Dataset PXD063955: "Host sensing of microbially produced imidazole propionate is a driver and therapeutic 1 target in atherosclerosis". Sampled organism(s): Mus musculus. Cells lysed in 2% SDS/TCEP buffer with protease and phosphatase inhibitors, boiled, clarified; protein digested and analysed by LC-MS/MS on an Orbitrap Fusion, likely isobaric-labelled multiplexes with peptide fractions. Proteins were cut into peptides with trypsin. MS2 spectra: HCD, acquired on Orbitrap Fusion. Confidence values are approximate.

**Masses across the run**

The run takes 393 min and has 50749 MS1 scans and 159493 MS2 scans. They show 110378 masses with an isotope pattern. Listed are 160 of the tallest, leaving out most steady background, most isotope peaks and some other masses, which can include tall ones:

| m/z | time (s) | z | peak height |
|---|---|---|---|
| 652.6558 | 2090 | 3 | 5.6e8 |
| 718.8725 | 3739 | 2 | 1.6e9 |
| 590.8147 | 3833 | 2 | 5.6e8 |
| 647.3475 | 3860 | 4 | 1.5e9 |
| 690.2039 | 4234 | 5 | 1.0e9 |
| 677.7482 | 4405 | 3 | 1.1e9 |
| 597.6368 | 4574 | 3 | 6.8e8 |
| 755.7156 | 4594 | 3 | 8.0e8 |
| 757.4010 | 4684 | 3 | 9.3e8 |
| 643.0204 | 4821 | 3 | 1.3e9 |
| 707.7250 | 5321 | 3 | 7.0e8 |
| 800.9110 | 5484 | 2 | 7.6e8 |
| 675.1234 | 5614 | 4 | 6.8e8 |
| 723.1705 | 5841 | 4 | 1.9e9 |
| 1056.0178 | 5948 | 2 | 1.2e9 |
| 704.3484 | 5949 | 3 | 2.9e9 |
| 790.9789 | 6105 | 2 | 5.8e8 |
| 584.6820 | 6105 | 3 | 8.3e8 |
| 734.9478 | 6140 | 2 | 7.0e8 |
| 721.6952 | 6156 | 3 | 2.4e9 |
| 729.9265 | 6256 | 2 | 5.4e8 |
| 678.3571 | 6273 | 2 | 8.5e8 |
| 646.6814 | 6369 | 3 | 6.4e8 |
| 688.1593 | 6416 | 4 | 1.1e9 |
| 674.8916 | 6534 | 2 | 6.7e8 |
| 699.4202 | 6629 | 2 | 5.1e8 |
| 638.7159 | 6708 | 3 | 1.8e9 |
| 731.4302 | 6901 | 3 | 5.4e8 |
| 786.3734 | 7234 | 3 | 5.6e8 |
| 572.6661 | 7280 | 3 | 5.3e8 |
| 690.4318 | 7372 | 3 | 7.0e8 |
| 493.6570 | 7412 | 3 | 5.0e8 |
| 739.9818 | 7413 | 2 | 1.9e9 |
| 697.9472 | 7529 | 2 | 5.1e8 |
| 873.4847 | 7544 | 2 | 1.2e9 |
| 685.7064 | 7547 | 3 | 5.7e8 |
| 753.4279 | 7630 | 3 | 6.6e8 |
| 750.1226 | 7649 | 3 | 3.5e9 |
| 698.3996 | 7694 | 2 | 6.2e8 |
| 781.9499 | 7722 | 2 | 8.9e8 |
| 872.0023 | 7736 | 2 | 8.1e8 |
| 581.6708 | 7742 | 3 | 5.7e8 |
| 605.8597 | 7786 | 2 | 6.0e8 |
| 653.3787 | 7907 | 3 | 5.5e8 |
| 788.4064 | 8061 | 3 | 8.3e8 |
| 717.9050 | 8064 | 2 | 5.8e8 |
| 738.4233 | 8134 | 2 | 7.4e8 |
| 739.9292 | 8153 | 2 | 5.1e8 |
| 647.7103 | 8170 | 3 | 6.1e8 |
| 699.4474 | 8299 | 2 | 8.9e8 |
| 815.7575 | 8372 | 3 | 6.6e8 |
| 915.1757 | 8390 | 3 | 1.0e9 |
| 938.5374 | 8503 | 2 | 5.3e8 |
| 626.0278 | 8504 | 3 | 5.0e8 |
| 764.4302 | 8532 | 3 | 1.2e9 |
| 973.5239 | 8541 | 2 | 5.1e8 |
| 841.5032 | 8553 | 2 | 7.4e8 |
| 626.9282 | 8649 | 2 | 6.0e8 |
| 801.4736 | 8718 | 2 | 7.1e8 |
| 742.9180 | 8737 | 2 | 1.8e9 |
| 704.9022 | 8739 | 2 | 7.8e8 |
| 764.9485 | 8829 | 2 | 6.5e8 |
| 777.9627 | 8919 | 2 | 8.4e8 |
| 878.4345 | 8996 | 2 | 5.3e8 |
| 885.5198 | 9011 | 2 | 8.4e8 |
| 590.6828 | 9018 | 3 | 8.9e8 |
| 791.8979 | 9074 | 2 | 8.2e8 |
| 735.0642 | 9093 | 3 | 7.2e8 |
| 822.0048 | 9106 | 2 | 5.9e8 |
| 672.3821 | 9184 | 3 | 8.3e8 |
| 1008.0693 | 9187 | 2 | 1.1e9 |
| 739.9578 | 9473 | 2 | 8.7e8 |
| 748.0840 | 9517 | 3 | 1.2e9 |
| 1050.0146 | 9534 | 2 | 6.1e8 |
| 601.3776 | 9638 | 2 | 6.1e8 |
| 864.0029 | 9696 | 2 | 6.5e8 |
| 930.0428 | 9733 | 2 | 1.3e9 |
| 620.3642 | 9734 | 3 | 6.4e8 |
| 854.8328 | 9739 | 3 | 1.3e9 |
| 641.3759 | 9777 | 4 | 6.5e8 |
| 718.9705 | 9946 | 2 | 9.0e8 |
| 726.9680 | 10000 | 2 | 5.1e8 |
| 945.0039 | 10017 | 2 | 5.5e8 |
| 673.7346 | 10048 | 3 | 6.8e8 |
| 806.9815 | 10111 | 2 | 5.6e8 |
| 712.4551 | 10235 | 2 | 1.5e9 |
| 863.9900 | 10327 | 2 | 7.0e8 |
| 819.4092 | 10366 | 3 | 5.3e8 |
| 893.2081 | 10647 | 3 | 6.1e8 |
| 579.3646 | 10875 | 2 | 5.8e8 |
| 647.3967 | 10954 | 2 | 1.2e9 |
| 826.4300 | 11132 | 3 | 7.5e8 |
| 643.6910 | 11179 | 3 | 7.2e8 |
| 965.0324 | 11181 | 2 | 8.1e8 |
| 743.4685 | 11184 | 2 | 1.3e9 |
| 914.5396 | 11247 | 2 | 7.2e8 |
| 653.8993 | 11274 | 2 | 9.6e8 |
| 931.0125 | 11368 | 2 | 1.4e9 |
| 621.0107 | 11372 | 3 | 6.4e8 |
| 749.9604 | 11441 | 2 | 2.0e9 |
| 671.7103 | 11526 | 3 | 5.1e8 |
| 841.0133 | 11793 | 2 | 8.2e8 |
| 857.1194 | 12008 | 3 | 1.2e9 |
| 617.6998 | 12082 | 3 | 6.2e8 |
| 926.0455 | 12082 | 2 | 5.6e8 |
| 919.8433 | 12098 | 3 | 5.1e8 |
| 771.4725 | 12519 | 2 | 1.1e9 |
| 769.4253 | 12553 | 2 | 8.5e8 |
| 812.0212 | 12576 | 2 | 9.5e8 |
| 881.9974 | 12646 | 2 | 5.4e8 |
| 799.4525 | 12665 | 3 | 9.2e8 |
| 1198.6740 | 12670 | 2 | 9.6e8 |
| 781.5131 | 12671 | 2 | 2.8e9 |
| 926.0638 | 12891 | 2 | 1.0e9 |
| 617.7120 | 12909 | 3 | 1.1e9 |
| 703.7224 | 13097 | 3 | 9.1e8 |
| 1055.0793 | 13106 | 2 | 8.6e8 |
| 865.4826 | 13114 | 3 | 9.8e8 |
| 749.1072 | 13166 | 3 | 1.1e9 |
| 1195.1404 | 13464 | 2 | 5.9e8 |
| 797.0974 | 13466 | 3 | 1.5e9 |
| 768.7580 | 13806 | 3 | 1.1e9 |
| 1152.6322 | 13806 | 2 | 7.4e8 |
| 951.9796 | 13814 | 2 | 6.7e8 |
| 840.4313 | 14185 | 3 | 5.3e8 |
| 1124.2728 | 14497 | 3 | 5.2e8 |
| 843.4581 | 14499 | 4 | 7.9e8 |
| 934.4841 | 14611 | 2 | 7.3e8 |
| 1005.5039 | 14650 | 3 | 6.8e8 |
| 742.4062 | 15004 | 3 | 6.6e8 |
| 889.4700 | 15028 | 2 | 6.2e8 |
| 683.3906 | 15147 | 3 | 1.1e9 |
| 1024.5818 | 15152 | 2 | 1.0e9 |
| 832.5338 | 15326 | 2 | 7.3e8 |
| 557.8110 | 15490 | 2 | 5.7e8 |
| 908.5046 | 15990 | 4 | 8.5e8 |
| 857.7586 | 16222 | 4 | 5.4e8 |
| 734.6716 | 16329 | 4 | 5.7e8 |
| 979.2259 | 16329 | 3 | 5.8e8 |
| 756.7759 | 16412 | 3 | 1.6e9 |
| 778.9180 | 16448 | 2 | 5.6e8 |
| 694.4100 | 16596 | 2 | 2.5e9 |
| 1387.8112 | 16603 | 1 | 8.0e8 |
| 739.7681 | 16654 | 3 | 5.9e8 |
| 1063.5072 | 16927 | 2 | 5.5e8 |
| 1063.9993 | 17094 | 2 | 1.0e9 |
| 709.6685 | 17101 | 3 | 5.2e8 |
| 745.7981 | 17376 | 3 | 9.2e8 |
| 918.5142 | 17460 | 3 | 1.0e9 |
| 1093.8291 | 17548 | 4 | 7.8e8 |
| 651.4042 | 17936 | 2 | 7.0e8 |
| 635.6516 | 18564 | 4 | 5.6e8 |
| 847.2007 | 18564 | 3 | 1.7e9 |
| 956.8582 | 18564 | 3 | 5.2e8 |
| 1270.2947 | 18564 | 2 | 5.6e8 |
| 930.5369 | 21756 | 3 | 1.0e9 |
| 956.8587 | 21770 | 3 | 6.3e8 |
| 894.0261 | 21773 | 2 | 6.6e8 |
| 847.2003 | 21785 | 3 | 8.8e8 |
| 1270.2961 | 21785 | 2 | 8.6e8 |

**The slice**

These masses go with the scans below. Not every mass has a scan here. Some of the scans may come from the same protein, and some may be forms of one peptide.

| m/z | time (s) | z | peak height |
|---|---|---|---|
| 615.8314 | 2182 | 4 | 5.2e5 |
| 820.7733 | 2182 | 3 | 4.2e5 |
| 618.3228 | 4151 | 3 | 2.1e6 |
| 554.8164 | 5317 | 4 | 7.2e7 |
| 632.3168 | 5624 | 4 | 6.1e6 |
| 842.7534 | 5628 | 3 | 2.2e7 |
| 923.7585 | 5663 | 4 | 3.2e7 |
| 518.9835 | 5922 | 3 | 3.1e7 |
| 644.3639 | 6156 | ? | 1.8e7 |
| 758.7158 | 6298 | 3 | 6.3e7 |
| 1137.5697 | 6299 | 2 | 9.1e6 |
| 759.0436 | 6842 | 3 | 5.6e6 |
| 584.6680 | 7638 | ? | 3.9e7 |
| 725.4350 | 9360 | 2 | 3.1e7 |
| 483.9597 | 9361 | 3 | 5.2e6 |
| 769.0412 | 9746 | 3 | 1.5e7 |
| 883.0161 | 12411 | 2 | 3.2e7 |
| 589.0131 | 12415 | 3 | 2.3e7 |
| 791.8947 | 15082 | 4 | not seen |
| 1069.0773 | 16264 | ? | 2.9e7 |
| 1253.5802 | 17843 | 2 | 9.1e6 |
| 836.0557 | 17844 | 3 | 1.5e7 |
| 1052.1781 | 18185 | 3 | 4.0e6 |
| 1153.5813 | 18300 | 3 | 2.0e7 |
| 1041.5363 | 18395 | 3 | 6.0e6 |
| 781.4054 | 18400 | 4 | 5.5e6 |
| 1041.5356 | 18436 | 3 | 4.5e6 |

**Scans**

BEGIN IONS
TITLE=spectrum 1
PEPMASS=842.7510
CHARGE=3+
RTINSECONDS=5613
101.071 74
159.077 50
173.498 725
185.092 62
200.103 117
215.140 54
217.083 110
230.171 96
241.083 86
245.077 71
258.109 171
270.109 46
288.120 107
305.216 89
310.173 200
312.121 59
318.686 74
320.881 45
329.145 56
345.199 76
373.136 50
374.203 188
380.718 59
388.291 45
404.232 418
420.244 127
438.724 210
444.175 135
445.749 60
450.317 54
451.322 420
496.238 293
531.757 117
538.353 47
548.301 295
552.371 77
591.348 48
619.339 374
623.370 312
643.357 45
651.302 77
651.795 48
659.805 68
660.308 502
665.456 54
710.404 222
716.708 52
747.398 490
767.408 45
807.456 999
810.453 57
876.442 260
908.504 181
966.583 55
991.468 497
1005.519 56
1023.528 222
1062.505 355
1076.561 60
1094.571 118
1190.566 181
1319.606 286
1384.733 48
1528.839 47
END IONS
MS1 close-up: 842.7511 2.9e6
Peptide: (tmtpro)-DQAQEDAQEIADTPSGDK(tmtpro) (very high)
Protein: a variant or close relative of Annexin A6 (Anxa6, P14824)
Fragment annotation:
101.071: imm Q
185.092: int(PS)
200.103: int(QA)
217.083: int(DT)
245.077: int(ED)
258.109: int(QE)
270.109: int(ADT-H2O)
288.120: int(ADT)
305.216: intact tag
329.145: int(AQE)
373.136: int(QED)
404.232: y5(2+)
420.244: b1
444.175: int(AQED)
445.749: y6-H2O(2+)
451.322: y1
548.301: b2
591.348: a3
619.339: b3
623.370: y3
710.404: y4
747.398: b4
807.456: y5
876.442: b5
908.504: y6
991.468: b6
1005.519: y7-H2O
1023.528: y7
1062.505: b7
1076.561: y8-H2O
1094.571: y8
1190.566: b8
1319.606: b9

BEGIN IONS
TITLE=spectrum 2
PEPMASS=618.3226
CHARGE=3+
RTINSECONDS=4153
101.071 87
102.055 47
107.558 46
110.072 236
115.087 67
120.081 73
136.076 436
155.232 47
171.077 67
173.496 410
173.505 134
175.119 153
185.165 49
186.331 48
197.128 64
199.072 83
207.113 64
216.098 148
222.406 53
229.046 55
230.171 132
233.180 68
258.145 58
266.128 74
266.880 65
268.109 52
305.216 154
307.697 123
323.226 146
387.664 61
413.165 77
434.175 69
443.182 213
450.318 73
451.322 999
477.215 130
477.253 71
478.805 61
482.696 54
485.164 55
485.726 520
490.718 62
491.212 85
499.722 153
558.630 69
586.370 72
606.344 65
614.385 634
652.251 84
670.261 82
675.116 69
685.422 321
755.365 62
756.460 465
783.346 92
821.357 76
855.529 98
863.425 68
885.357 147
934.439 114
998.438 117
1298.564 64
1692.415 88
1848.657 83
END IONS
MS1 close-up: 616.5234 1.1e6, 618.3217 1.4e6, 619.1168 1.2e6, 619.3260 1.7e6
Peptide: TNEQM(ox)HQLVAAYK(tmtpro) (very high)
Protein: Annexin A6 (Anxa6, P14824)
Fragment annotation:
101.071: imm Q
102.055: imm E
110.072: imm H
136.076: imm Y
199.072: b2-NH3
216.098: b2
266.128: int(HQ)
305.216: intact tag
307.697: y2(2+)
434.175: b7-H2O(2+)
443.182: b7(2+)
451.322: y1
490.718: b8-H2O(2+)
491.212: b8-NH3(2+)
499.722: b8(2+)
614.385: y2
685.422: y3
756.460: y4
821.357: b7-CH4SO
855.529: y5
885.357: b7
934.439: b8-CH4SO
998.438: b8

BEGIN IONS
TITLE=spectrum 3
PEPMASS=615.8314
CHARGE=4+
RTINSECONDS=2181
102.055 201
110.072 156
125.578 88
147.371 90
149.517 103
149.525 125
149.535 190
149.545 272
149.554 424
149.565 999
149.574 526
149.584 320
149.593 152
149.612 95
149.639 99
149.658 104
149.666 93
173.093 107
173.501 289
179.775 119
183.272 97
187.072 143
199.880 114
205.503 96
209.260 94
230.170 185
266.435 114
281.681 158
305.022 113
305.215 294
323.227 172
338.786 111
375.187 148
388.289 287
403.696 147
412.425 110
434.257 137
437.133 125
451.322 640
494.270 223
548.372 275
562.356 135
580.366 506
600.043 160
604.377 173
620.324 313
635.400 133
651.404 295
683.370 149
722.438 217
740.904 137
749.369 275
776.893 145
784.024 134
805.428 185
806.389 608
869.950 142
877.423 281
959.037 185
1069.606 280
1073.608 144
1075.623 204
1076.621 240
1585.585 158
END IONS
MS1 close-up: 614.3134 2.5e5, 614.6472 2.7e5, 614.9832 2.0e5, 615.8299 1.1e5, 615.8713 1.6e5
Peptide: (tmtpro)-EGEEGAGNK(tmtpro)EEAAEK(tmtpro) (very high)
Protein: Protein PBDC1 (Pbdc1, Q9D0B6)
Fragment annotation:
102.055: imm E
281.681: y2-H2O(2+)
305.215: intact tag
434.257: b1
451.322: y1
562.356: y2-H2O
580.366: y2
604.377: int(GNK(tmtpro))
620.324: b3
651.404: y3
722.438: y4
740.904: b9(2+)
749.369: b4
805.428: b10(2+)
806.389: b5
869.950: b11(2+)
877.423: b6

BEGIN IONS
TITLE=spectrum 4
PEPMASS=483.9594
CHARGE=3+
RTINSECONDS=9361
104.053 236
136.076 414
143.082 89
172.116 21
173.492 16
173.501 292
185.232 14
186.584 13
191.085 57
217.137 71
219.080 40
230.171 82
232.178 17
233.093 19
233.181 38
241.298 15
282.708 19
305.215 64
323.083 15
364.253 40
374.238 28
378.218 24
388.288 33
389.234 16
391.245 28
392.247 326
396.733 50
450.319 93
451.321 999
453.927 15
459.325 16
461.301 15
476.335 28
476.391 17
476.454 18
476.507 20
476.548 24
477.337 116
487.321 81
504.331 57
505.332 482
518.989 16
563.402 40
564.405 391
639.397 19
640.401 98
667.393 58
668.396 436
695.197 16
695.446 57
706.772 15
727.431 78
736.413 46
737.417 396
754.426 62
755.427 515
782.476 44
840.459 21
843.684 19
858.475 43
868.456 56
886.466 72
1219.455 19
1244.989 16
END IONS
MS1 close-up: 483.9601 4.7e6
Peptide: (tmtpro)-SLYSMIK(tmtpro) (very high)
Protein: Annexin A6 (Anxa6, P14824) (or a close relative)
Fragment annotation:
104.053: imm M
136.076: imm Y
191.085: int(SM-CO)
219.080: int(SM)
282.708: y2(2+)
305.215: intact tag
364.253: a1
392.247: b1
451.321: y1
477.337: a2
487.321: b2-H2O
505.332: b2
564.405: y2
640.401: a3
668.396: b3
695.446: y3
727.431: a4
737.417: b4-H2O
755.427: b4
782.476: y4
858.475: a5
868.456: b5-H2O
886.466: b5

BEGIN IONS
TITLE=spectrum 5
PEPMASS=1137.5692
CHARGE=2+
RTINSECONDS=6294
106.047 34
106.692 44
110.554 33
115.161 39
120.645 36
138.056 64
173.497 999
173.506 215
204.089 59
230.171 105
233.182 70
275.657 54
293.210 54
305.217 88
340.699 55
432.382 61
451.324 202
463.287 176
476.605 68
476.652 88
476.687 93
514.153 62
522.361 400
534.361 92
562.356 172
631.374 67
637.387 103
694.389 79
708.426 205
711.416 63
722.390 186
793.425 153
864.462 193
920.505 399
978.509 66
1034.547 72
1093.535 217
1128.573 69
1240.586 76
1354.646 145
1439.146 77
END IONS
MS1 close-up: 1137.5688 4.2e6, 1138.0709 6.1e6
Peptide: (tmtpro)-GTVC(cam)AANDFNPDADAK(tmtpro) (very high)
Protein: Annexin A6 (Anxa6, P14824)
Fragment annotation:
305.217: intact tag
451.324: y1
463.287: b2
522.361: y2
534.361: a3
562.356: b3
637.387: y3
694.389: a4
708.426: y4
722.390: b4
793.425: b5
864.462: b6
920.505: y6
978.509: b7
1034.547: y7
1093.535: b8
1128.573: p-H2O(2+)
1354.646: b10

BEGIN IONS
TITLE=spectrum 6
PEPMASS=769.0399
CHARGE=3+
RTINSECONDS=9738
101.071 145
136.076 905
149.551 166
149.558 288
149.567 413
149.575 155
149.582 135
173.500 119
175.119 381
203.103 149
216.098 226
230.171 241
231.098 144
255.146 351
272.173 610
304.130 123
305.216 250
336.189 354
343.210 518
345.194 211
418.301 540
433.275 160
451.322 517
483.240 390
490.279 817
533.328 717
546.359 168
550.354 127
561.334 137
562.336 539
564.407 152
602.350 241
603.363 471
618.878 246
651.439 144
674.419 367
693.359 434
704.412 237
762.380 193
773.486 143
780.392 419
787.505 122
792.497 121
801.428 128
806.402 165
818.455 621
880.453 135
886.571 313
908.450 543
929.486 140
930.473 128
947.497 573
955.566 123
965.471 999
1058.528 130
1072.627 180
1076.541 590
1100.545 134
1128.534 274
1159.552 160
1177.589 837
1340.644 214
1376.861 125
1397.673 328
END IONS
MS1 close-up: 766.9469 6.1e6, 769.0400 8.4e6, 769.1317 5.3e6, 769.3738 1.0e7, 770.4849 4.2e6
Peptide: (tmtpro)-LDC(cam)SQGYTEENTIFAPR (very high)
Protein: Protein PBDC1 (Pbdc1, Q9D0B6)
Fragment annotation:
101.071: imm Q
136.076: imm Y
175.119: y1
203.103: int(TE-CO)
216.098: int(SQ)
231.098: int(TE)
255.146: y2-NH3
272.173: y2
305.216: intact tag
343.210: y3
418.301: b1
490.279: y4
533.328: b2
603.363: y5
693.359: b3
704.412: y6
762.380: b4-H2O
780.392: b4
801.428: y7-NH3
818.455: y7
880.453: a5
908.450: b5
929.486: y8-H2O
930.473: y8-NH3
947.497: y8
965.471: b6
1058.528: y9-H2O
1076.541: y9
1100.545: a7
1128.534: b7
1177.589: y10
1340.644: y11
1397.673: y12
Likely also present: (tmtpro)-LQQVLQMESHIQSTSDR, 3+, precursor 768.74. Ions: b2 546.359, b3 674.419, b4 773.486, y7 806.402, b5 886.571

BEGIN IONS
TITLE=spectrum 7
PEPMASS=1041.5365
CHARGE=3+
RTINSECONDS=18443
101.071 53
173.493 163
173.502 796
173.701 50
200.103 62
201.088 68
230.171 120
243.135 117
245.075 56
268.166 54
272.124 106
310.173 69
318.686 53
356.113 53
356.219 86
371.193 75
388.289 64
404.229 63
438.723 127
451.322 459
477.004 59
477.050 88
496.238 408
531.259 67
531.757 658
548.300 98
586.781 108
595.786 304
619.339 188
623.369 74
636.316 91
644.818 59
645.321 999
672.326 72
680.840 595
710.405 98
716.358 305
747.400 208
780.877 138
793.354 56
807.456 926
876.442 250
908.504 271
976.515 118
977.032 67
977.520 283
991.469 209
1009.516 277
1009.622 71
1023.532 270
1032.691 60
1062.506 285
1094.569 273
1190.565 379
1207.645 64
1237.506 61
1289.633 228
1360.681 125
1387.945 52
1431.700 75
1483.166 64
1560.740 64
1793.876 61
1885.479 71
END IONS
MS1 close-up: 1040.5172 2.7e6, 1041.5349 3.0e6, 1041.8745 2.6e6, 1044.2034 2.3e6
Peptide: (tmtpro)-DQAQEDAQVAAEILEIADTPSGDK(tmtpro) (very high)
Protein: Annexin A6 (Anxa6, P14824)
Fragment annotation:
101.071: imm Q
272.124: int(AAE)
356.219: int(EIL)
371.193: int(VAAE)
404.229: y5(2+)
451.322: y1
548.300: b2
619.339: b3
623.369: y3
710.405: y4
747.400: b4
807.456: y5
876.442: b5
908.504: y6
991.469: b6
1023.532: y7
1062.506: b7
1094.569: y8
1190.565: b8
1207.645: y9
1289.633: b9
1360.681: b10
1431.700: b11
1560.740: b12

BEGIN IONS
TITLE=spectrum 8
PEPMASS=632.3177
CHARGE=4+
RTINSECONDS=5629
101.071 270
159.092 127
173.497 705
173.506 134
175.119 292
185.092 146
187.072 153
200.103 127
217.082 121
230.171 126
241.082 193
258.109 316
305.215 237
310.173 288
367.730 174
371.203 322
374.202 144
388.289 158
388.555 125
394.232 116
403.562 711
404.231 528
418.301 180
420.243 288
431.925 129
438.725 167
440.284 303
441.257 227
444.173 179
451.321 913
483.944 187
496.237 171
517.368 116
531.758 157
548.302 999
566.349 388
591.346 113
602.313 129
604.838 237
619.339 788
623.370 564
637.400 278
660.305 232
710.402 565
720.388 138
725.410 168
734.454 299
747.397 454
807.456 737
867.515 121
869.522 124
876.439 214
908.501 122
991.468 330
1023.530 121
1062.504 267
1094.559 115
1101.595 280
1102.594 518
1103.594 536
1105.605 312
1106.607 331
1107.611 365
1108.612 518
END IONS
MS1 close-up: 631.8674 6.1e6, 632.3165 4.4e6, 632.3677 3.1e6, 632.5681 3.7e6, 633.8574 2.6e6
The same neutral mass as scan 1, at another charge and at about the same time. The peaks in common include scan 1's y1, y3, y4, y5, y5(2+), y6, y7 and y8.
Peptide: (tmtpro)-DQAQEDAQEIADTPSGDK(tmtpro) (very high)
Protein: a variant or close relative of Annexin A6 (Anxa6, P14824)
Fragment annotation:
101.071: imm Q
185.092: int(PS)
187.072: int(DA)
200.103: int(QA)
217.082: int(DT)
258.109: int(QE)
305.215: intact tag
404.231: y5(2+)
420.243: b1
444.173: int(AQED)
451.321: y1
548.302: b2
566.349: y2
591.346: a3
602.313: b3-NH3
619.339: b3
623.370: y3
710.402: y4
747.397: b4
807.456: y5
876.439: b5
908.501: y6
991.468: b6
1023.530: y7
1062.504: b7
1094.559: y8

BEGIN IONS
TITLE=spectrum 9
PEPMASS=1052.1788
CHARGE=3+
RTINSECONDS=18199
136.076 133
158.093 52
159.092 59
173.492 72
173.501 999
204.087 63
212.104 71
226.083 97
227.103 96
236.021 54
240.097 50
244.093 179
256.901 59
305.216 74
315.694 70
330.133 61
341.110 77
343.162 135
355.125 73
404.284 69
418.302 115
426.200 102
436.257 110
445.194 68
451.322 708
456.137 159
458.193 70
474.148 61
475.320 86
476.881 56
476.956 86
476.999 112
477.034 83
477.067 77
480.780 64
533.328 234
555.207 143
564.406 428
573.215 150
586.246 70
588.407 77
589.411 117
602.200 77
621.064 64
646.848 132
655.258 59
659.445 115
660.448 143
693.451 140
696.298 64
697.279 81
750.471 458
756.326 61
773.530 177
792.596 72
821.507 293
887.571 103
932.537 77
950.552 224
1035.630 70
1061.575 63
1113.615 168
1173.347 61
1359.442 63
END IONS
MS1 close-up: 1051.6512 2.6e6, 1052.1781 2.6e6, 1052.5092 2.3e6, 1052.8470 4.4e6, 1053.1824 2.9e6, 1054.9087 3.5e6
Peptide: ENDDVVSEDLVQQDVQDLYEAGELK(tmtpro) (high)
Protein: Annexin A6 (Anxa6, P14824)
Fragment annotation:
136.076: imm Y
226.083: b2-H2O
244.093: b2
305.216: intact tag
330.133: int(DDV)
341.110: b3-H2O
343.162: int(QDV)
445.194: int(SEDL)
451.322: y1
456.137: b4-H2O
458.193: int(DVQD)
474.148: b4
555.207: b5-H2O
564.406: y2
573.215: b5
655.258: b6-NH3
693.451: y3
750.471: y4
821.507: y5
932.537: y6-H2O
950.552: y6
1113.615: y7

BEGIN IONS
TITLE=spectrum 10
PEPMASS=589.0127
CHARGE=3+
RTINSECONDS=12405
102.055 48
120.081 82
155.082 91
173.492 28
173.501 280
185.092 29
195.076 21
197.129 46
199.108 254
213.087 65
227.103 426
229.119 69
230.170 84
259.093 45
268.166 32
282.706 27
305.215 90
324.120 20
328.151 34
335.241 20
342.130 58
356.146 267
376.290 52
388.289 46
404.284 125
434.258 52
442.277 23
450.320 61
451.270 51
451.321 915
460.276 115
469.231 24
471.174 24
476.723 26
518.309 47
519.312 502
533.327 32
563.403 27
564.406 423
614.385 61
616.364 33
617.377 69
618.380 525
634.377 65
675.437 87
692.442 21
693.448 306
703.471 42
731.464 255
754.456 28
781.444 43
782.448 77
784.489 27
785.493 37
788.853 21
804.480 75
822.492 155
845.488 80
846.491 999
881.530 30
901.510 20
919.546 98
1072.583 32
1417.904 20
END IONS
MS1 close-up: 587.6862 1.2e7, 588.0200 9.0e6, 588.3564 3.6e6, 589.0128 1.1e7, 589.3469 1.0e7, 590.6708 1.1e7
Peptide: (tmtpro)-VDVLDPEELK(tmtpro) (very high)
Protein: Protein PBDC1 (Pbdc1, Q9D0B6)
Fragment annotation:
102.055: imm E
185.092: int(DP-CO)
199.108: int(PE-CO)
213.087: int(DP)
227.103: int(PE)
229.119: int(LD)
259.093: int(EE)
282.706: y2(2+)
305.215: intact tag
324.120: int(DPE-H2O)
342.130: int(DPE)
356.146: int(PEE)
376.290: a1
404.284: b1
451.270: y5-H2O(2+)
451.321: y1
460.276: y5(2+)
469.231: int(PEEL)
471.174: int(DPEE)
519.312: b2
564.406: y2
618.380: b3
675.437: y3-H2O
693.448: y3
703.471: a4
731.464: b4
804.480: y4-H2O
822.492: y4
846.491: b5
919.546: y5
1072.583: b7

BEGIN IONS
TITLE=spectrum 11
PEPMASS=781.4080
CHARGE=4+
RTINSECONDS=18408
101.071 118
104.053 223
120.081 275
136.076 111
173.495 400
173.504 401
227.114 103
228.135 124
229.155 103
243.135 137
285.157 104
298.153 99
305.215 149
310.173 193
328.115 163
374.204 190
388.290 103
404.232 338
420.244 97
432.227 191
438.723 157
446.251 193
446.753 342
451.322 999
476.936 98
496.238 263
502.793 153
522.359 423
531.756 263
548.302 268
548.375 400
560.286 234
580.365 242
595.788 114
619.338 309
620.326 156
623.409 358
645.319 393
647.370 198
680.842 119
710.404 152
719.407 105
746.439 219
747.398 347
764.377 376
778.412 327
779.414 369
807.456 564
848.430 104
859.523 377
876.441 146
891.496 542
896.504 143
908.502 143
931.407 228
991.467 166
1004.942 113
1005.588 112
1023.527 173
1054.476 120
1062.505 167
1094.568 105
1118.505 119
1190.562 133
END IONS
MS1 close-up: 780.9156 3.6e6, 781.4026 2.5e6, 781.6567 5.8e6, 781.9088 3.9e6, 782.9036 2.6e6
The same neutral mass as scan 7, at another charge. The peaks in common include scan 7's b8, y1, y4, y5, y5(2+), y6, y7 and y8.
Peptide: (tmtpro)-DQAQEDAQVAAEILEIADTPSGDK(tmtpro) (very high)
Protein: Annexin A6 (Anxa6, P14824)
Fragment annotation:
101.071: imm Q
305.215: intact tag
404.232: y5(2+)
420.244: b1
451.322: y1
548.302: b2
619.338: b3
710.404: y4
719.407: a4
747.398: b4
807.456: y5
876.441: b5
908.502: y6
991.467: b6
1023.527: y7
1062.505: b7
1094.568: y8
1190.562: b8

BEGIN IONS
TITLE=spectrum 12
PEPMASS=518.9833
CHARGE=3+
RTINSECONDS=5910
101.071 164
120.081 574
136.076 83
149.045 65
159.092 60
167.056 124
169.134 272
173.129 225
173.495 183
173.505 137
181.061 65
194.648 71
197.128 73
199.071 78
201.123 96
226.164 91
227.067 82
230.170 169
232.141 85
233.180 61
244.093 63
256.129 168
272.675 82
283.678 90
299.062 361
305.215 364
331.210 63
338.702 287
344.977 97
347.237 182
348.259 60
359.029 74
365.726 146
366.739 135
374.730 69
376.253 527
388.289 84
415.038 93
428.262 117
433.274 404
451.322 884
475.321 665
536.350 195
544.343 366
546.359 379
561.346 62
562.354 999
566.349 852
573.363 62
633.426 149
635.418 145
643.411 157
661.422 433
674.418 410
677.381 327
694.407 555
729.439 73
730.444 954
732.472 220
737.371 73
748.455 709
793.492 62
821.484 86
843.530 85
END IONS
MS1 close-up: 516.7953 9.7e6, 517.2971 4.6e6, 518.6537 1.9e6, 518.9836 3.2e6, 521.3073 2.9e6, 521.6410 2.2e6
Peptide: (tmtpro)-AVSVSIQDK(tmtpro) (very high)
Protein: Protein PBDC1 (Pbdc1, Q9D0B6)
Fragment annotation:
101.071: imm Q
173.129: int(SI-CO)
201.123: int(SI)
226.164: y1(2+)
244.093: int(QD)
283.678: y2(2+)
305.215: intact tag
338.702: y3-H2O(2+)
348.259: a1
376.253: b1
451.322: y1
475.321: b2
544.343: b3-H2O
562.354: b3
566.349: y2
633.426: a4
643.411: b4-H2O
661.422: b4
677.381: y3-NH3
694.407: y3
730.444: b5-H2O
748.455: b5
843.530: b6-H2O

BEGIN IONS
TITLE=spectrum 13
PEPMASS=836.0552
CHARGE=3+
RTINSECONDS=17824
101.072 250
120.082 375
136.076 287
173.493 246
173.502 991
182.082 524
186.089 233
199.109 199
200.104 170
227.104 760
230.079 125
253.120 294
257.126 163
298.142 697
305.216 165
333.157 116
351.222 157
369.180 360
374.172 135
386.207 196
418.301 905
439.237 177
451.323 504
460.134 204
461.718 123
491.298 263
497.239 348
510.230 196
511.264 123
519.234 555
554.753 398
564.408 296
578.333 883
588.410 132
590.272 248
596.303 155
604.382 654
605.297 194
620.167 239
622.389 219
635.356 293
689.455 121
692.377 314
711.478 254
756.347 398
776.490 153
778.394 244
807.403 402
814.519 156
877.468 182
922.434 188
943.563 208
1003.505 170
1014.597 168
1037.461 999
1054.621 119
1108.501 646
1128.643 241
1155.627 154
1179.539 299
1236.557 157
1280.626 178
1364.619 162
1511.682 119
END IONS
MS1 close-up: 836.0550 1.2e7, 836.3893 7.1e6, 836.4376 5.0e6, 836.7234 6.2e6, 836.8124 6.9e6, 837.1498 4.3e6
Peptide: (tmtpro)-LC(cam)GGDDDAAGQFFPEAAQVAY (very high)
Protein: Annexin A6 (Anxa6, P14824)
Fragment annotation:
101.072: imm Q
120.082: imm F
136.076: imm Y
182.082: y1
200.104: int(AAG)
230.079: int(GGD)
253.120: y2
257.126: int(AGQ)
298.142: int(PEA)
305.216: intact tag
333.157: int(GQF)
369.180: int(PEAA)
374.172: int(FPE)
418.301: b1
497.239: int(PEAAQ)
578.333: b2
605.297: y6-NH3
635.356: b3
692.377: b4
807.403: b5
922.434: b6
1037.461: b7
1108.501: b8
1179.539: b9
1236.557: b10
1364.619: b11
1511.682: b12

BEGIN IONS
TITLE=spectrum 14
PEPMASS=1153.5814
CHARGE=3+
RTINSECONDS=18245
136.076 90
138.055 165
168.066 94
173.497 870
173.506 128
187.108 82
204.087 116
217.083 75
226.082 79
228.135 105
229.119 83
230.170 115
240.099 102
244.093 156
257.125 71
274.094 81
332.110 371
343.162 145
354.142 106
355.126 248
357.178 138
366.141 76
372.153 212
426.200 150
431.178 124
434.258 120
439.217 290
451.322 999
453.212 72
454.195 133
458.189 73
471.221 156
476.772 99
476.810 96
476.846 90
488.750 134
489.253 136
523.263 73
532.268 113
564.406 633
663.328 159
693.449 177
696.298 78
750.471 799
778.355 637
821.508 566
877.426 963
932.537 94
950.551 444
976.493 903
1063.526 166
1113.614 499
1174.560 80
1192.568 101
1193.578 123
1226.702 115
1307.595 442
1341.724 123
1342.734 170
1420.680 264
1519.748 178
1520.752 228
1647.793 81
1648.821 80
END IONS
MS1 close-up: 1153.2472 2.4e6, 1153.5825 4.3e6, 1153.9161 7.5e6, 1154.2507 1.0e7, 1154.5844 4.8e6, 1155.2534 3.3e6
Compared with scan 9, this peptide measures about 304.21 Da heavier. Recurring here: that scan's y1, y2, y3, y4, y5, y6 and y7. Shifted by that mass: that scan's b4 to 778.355, b5 to 877.426.
Peptide: (tmtpro)-ENDDVVSEDLVQQDVQDLYEAGELK(tmtpro) (very high)
Protein: Annexin A6 (Anxa6, P14824)
Fragment annotation:
136.076: imm Y
187.108: int(VS)
217.083: int(SE)
228.135: int(VQ)
229.119: int(DL)
244.093: int(QD)
257.125: int(QQ)
332.110: int(SED)
343.162: int(QDV)
357.178: int(QDL)
372.153: int(QQD)
431.178: int(VSED)
434.258: b1
451.322: y1
458.189: int(DVQD)
471.221: int(VQQD)
564.406: y2
663.328: b3
693.449: y3
750.471: y4
778.355: b4
821.508: y5
877.426: b5
932.537: y6-H2O
950.551: y6
976.493: b6
1063.526: b7
1113.614: y7
1174.560: b8-H2O
1192.568: b8
1193.578: b8 M+1
1226.702: y8
1307.595: b9
1341.724: y9
1342.734: y9 M+1
1420.680: b10
1519.748: b11
1520.752: b11 M+1

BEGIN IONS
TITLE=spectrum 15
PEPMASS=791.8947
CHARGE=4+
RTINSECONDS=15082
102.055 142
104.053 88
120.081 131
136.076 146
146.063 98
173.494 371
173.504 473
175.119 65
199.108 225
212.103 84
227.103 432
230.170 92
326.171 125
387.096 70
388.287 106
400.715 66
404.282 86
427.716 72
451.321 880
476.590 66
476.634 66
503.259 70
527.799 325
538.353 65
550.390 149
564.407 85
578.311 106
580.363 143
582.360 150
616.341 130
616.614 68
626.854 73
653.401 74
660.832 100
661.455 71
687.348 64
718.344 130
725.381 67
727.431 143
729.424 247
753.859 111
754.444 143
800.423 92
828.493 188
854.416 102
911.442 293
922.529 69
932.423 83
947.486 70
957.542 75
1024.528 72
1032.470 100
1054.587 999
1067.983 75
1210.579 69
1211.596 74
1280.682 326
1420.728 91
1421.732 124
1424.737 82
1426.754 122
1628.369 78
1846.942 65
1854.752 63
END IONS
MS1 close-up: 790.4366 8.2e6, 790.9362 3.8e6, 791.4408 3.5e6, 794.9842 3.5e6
Peptide: (tmtpro)-GSVHDFPEFDANQDAEALYTAMK(tmtpro) (very high)
Protein: Annexin A6 (Anxa6, P14824)
Fragment annotation:
102.055: imm E
104.053: imm M
120.081: imm F
136.076: imm Y
400.715: b5(2+)
451.321: y1
582.360: y2
653.401: y3
660.832: b9(2+)
718.344: b10(2+)
753.859: b11(2+)
754.444: y4
800.423: b5
932.423: b14(2+)
947.486: b6
1032.470: b16(2+)
1067.983: b17(2+)

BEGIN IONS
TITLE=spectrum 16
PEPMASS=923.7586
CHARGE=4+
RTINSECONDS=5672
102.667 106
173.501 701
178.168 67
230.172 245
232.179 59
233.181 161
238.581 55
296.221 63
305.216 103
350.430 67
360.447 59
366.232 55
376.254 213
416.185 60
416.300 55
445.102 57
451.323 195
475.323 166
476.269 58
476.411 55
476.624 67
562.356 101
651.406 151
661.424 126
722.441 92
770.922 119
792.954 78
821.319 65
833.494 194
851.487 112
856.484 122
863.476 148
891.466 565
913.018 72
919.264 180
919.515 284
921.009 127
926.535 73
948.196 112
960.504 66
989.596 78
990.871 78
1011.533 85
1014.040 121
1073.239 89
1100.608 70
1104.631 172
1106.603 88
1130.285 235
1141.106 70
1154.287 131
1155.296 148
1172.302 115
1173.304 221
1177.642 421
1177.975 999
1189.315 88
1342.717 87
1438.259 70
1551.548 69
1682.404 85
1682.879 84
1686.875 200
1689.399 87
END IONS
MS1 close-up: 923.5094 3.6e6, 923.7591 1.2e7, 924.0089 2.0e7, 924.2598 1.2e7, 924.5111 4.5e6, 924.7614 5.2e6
Compared with scan 3, this peptide measures about 1231.71 Da heavier. The peaks in common include that scan's y1, y3 and y4.
Peptide: (tmtpro)-AVSVSIQDK(tmtpro)EGEEGAGNK(tmtpro)EEAAEK(tmtpro) (very high)
Protein: Protein PBDC1 (Pbdc1, Q9D0B6)
Fragment annotation:
305.216: intact tag
376.254: b1
451.323: y1
475.323: b2
562.356: b3
651.406: y3
661.424: b4
722.441: y4
833.494: b10(2+)
851.487: y5
856.484: y11(2+)
863.476: y16(3+)
919.264: p-H2O(4+)
919.515: p-NH3(4+)
921.009: y12(2+)
926.535: b12(2+)
989.596: b7
990.871: b20(3+)
1014.040: y14(2+)
1073.239: y22(3+)
1104.631: b8

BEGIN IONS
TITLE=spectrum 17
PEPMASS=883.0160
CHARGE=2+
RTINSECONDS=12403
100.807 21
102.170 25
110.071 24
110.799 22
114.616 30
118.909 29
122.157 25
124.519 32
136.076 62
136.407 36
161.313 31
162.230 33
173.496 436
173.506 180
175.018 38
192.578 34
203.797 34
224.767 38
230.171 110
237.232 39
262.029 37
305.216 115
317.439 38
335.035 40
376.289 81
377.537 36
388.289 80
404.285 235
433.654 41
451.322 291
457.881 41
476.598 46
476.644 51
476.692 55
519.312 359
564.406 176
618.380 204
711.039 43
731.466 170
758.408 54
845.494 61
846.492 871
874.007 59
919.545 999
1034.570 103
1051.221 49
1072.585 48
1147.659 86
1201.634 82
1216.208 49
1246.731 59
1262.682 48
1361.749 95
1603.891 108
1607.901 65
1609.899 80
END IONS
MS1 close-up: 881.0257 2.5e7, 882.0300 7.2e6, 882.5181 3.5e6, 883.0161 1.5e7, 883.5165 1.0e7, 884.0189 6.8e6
Same neutral mass as scan 10, in a different charge state and at about the same time. Shared peaks include that scan's b2, b3, b4, b5, b7, y1, y2 and y5.
Peptide: (tmtpro)-VDVLDPEELK(tmtpro) (very high)
Protein: Protein PBDC1 (Pbdc1, Q9D0B6)
Fragment annotation:
305.216: intact tag
376.289: a1
404.285: b1
451.322: y1
519.312: b2
564.406: y2
618.380: b3
731.466: b4
846.492: b5
874.007: p-H2O(2+)
919.545: y5
1034.570: y6
1072.585: b7
1147.659: y7
1201.634: b8
1246.731: y8
1361.749: y9

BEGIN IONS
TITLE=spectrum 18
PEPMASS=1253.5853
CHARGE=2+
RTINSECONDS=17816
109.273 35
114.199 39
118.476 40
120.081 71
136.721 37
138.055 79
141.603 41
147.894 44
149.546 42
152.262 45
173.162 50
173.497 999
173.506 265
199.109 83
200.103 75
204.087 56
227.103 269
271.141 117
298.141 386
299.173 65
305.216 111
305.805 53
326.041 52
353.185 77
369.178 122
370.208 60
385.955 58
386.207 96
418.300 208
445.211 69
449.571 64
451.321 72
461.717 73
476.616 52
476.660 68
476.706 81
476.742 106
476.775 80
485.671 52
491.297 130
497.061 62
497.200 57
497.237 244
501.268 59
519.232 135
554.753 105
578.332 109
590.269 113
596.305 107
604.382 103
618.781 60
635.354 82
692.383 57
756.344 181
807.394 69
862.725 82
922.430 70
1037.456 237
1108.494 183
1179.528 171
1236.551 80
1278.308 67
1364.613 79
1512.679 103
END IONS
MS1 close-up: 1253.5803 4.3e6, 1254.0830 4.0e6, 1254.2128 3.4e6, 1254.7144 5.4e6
The same neutral mass as scan 13, in a different charge state and at about the same time. Recurring here: scan 13's b3, b5, b6, b7, b8, b9, b10 and b11.
Peptide: (tmtpro)-LC(cam)GGDDDAAGQFFPEAAQVAY (very high)
Protein: Annexin A6 (Anxa6, P14824)
Fragment annotation:
120.081: imm F
305.216: intact tag
418.300: b1
578.332: b2
635.354: b3
807.394: b5
922.430: b6
1037.456: b7
1108.494: b8
1179.528: b9
1236.551: b10
1364.613: b11

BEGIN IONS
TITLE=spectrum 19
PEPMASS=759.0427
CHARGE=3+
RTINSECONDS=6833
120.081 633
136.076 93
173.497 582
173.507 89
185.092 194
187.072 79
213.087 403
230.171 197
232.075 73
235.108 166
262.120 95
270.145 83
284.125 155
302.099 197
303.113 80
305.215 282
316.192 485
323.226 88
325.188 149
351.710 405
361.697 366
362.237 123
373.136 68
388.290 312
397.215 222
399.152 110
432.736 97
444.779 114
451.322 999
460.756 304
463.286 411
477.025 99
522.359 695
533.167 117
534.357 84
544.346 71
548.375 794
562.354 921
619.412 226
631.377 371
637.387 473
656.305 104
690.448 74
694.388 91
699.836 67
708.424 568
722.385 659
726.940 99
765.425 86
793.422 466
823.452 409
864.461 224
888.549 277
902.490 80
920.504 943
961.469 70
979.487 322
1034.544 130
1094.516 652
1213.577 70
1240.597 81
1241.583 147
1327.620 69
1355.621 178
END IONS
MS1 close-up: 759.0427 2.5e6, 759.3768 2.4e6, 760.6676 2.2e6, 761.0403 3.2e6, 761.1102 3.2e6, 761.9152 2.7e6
Compared with scan 5, the neutral mass is about 0.98 Da heavier. The peaks in common include that scan's b5, b6, y1, y2, y3, y4, y6 and y7. Moved by the same mass: that scan's b7 to 979.487, b8 to 1094.516, b10 to 1355.621.
Peptide: (tmtpro)-GTVC(cam)AAN(deam)DFNPDADAK(tmtpro) (very high)
Protein: Annexin A6 (Anxa6, P14824)
Fragment annotation:
120.081: imm F
185.092: int(PD-CO)
187.072: int(AN(deam))
213.087: int(PD)
232.075: int(C(cam)A)
262.120: int(FN)
284.125: int(PDA)
302.099: int(AN(deam)D)
303.113: int(C(cam)AA)
305.215: intact tag
362.237: b1
373.136: int(AAN(deam)D)
399.152: int(PDAD)
451.322: y1
460.756: y6(2+)
463.286: b2
522.359: y2
534.357: a3
544.346: b3-H2O
562.354: b3
637.387: y3
694.388: a4
708.424: y4
722.385: b4
765.425: a5
793.422: b5
823.452: y5
864.461: b6
902.490: y6-H2O
920.504: y6
961.469: b7-H2O
979.487: b7
1034.544: y7
1094.516: b8
1241.583: b9
1355.621: b10

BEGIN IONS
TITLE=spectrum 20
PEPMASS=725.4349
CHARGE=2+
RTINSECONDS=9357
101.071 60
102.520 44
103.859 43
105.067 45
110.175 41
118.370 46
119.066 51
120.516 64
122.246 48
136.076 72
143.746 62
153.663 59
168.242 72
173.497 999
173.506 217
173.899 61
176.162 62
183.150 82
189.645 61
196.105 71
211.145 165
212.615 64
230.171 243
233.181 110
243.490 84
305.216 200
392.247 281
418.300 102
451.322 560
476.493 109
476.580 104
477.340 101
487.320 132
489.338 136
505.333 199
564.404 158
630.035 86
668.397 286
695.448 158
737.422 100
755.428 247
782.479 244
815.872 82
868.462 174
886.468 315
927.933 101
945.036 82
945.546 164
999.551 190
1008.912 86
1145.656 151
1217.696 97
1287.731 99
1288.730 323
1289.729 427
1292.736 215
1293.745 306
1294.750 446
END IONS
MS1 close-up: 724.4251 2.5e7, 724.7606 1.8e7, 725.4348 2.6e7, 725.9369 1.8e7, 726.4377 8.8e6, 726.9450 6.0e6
Same neutral mass as scan 4, at another charge and at about the same time. Shared peaks include scan 4's b2, b3, b4, b5, y1, y2, y3 and y4.
Peptide: (tmtpro)-SLYSMIK(tmtpro) (very high)
Protein: Annexin A6 (Anxa6, P14824) (or a close relative)
Fragment annotation:
136.076: imm Y
305.216: intact tag
392.247: b1
451.322: y1
477.340: a2
487.320: b2-H2O
505.333: b2
564.404: y2
668.397: b3
695.448: y3
737.422: b4-H2O
755.428: b4
782.479: y4
868.462: b5-H2O
886.468: b5
945.546: y5
999.551: b6

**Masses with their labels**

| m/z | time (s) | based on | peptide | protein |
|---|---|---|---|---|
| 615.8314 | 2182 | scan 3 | (tmtpro)-EGEEGAGNK(tmtpro)EEAAEK(tmtpro) | Pbdc1 |
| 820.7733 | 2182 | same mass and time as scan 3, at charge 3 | (tmtpro)-EGEEGAGNK(tmtpro)EEAAEK(tmtpro) | Pbdc1 |
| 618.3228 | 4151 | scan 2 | TNEQM(ox)HQLVAAYK(tmtpro) | Anxa6 |
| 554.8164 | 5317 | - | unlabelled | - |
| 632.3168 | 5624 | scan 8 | (tmtpro)-DQAQEDAQEIADTPSGDK(tmtpro) | a variant or close relative of Anxa6 |
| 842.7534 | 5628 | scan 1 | (tmtpro)-DQAQEDAQEIADTPSGDK(tmtpro) | a variant or close relative of Anxa6 |
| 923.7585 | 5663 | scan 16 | (tmtpro)-AVSVSIQDK(tmtpro)EGEEGAGNK(tmtpro)EEAAEK(tmtpro) | Pbdc1 |
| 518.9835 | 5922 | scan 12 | (tmtpro)-AVSVSIQDK(tmtpro) | Pbdc1 |
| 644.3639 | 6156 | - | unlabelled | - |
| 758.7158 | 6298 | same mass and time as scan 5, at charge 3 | (tmtpro)-GTVC(cam)AANDFNPDADAK(tmtpro) | Anxa6 |
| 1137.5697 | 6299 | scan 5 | (tmtpro)-GTVC(cam)AANDFNPDADAK(tmtpro) | Anxa6 |
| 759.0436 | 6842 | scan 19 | (tmtpro)-GTVC(cam)AAN(deam)DFNPDADAK(tmtpro) | Anxa6 |
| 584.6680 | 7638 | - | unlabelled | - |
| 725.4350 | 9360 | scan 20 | (tmtpro)-SLYSMIK(tmtpro) | Anxa6 (or a close relative) |
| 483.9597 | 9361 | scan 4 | (tmtpro)-SLYSMIK(tmtpro) | Anxa6 (or a close relative) |
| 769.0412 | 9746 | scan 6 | (tmtpro)-LDC(cam)SQGYTEENTIFAPR | Pbdc1 |
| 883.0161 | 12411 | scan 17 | (tmtpro)-VDVLDPEELK(tmtpro) | Pbdc1 |
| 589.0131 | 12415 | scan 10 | (tmtpro)-VDVLDPEELK(tmtpro) | Pbdc1 |
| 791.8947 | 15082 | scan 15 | (tmtpro)-GSVHDFPEFDANQDAEALYTAMK(tmtpro) | Anxa6 |
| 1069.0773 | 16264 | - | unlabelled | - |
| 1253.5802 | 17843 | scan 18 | (tmtpro)-LC(cam)GGDDDAAGQFFPEAAQVAY | Anxa6 |
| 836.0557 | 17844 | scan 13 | (tmtpro)-LC(cam)GGDDDAAGQFFPEAAQVAY | Anxa6 |
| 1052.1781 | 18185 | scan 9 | ENDDVVSEDLVQQDVQDLYEAGELK(tmtpro) | Anxa6 |
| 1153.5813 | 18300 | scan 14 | (tmtpro)-ENDDVVSEDLVQQDVQDLYEAGELK(tmtpro) | Anxa6 |
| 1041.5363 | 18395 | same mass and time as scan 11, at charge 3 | (tmtpro)-DQAQEDAQVAAEILEIADTPSGDK(tmtpro) | Anxa6 |
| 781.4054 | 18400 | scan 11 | (tmtpro)-DQAQEDAQVAAEILEIADTPSGDK(tmtpro) | Anxa6 |
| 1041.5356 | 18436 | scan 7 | (tmtpro)-DQAQEDAQVAAEILEIADTPSGDK(tmtpro) | Anxa6 |

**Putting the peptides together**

- Scans 1, 2, 4, 5, 7, 8, 9, 11, 13, 14, 15, 18, 19 and 20: 8 peptides of Annexin A6 (Anxa6, P14824) or of its close relatives.
- Scans 3, 6, 10, 12, 16 and 17: 5 peptides of Protein PBDC1 (Pbdc1, Q9D0B6). These scans cover residues 84-93, 123-139 and 157-180 of its 198 residues.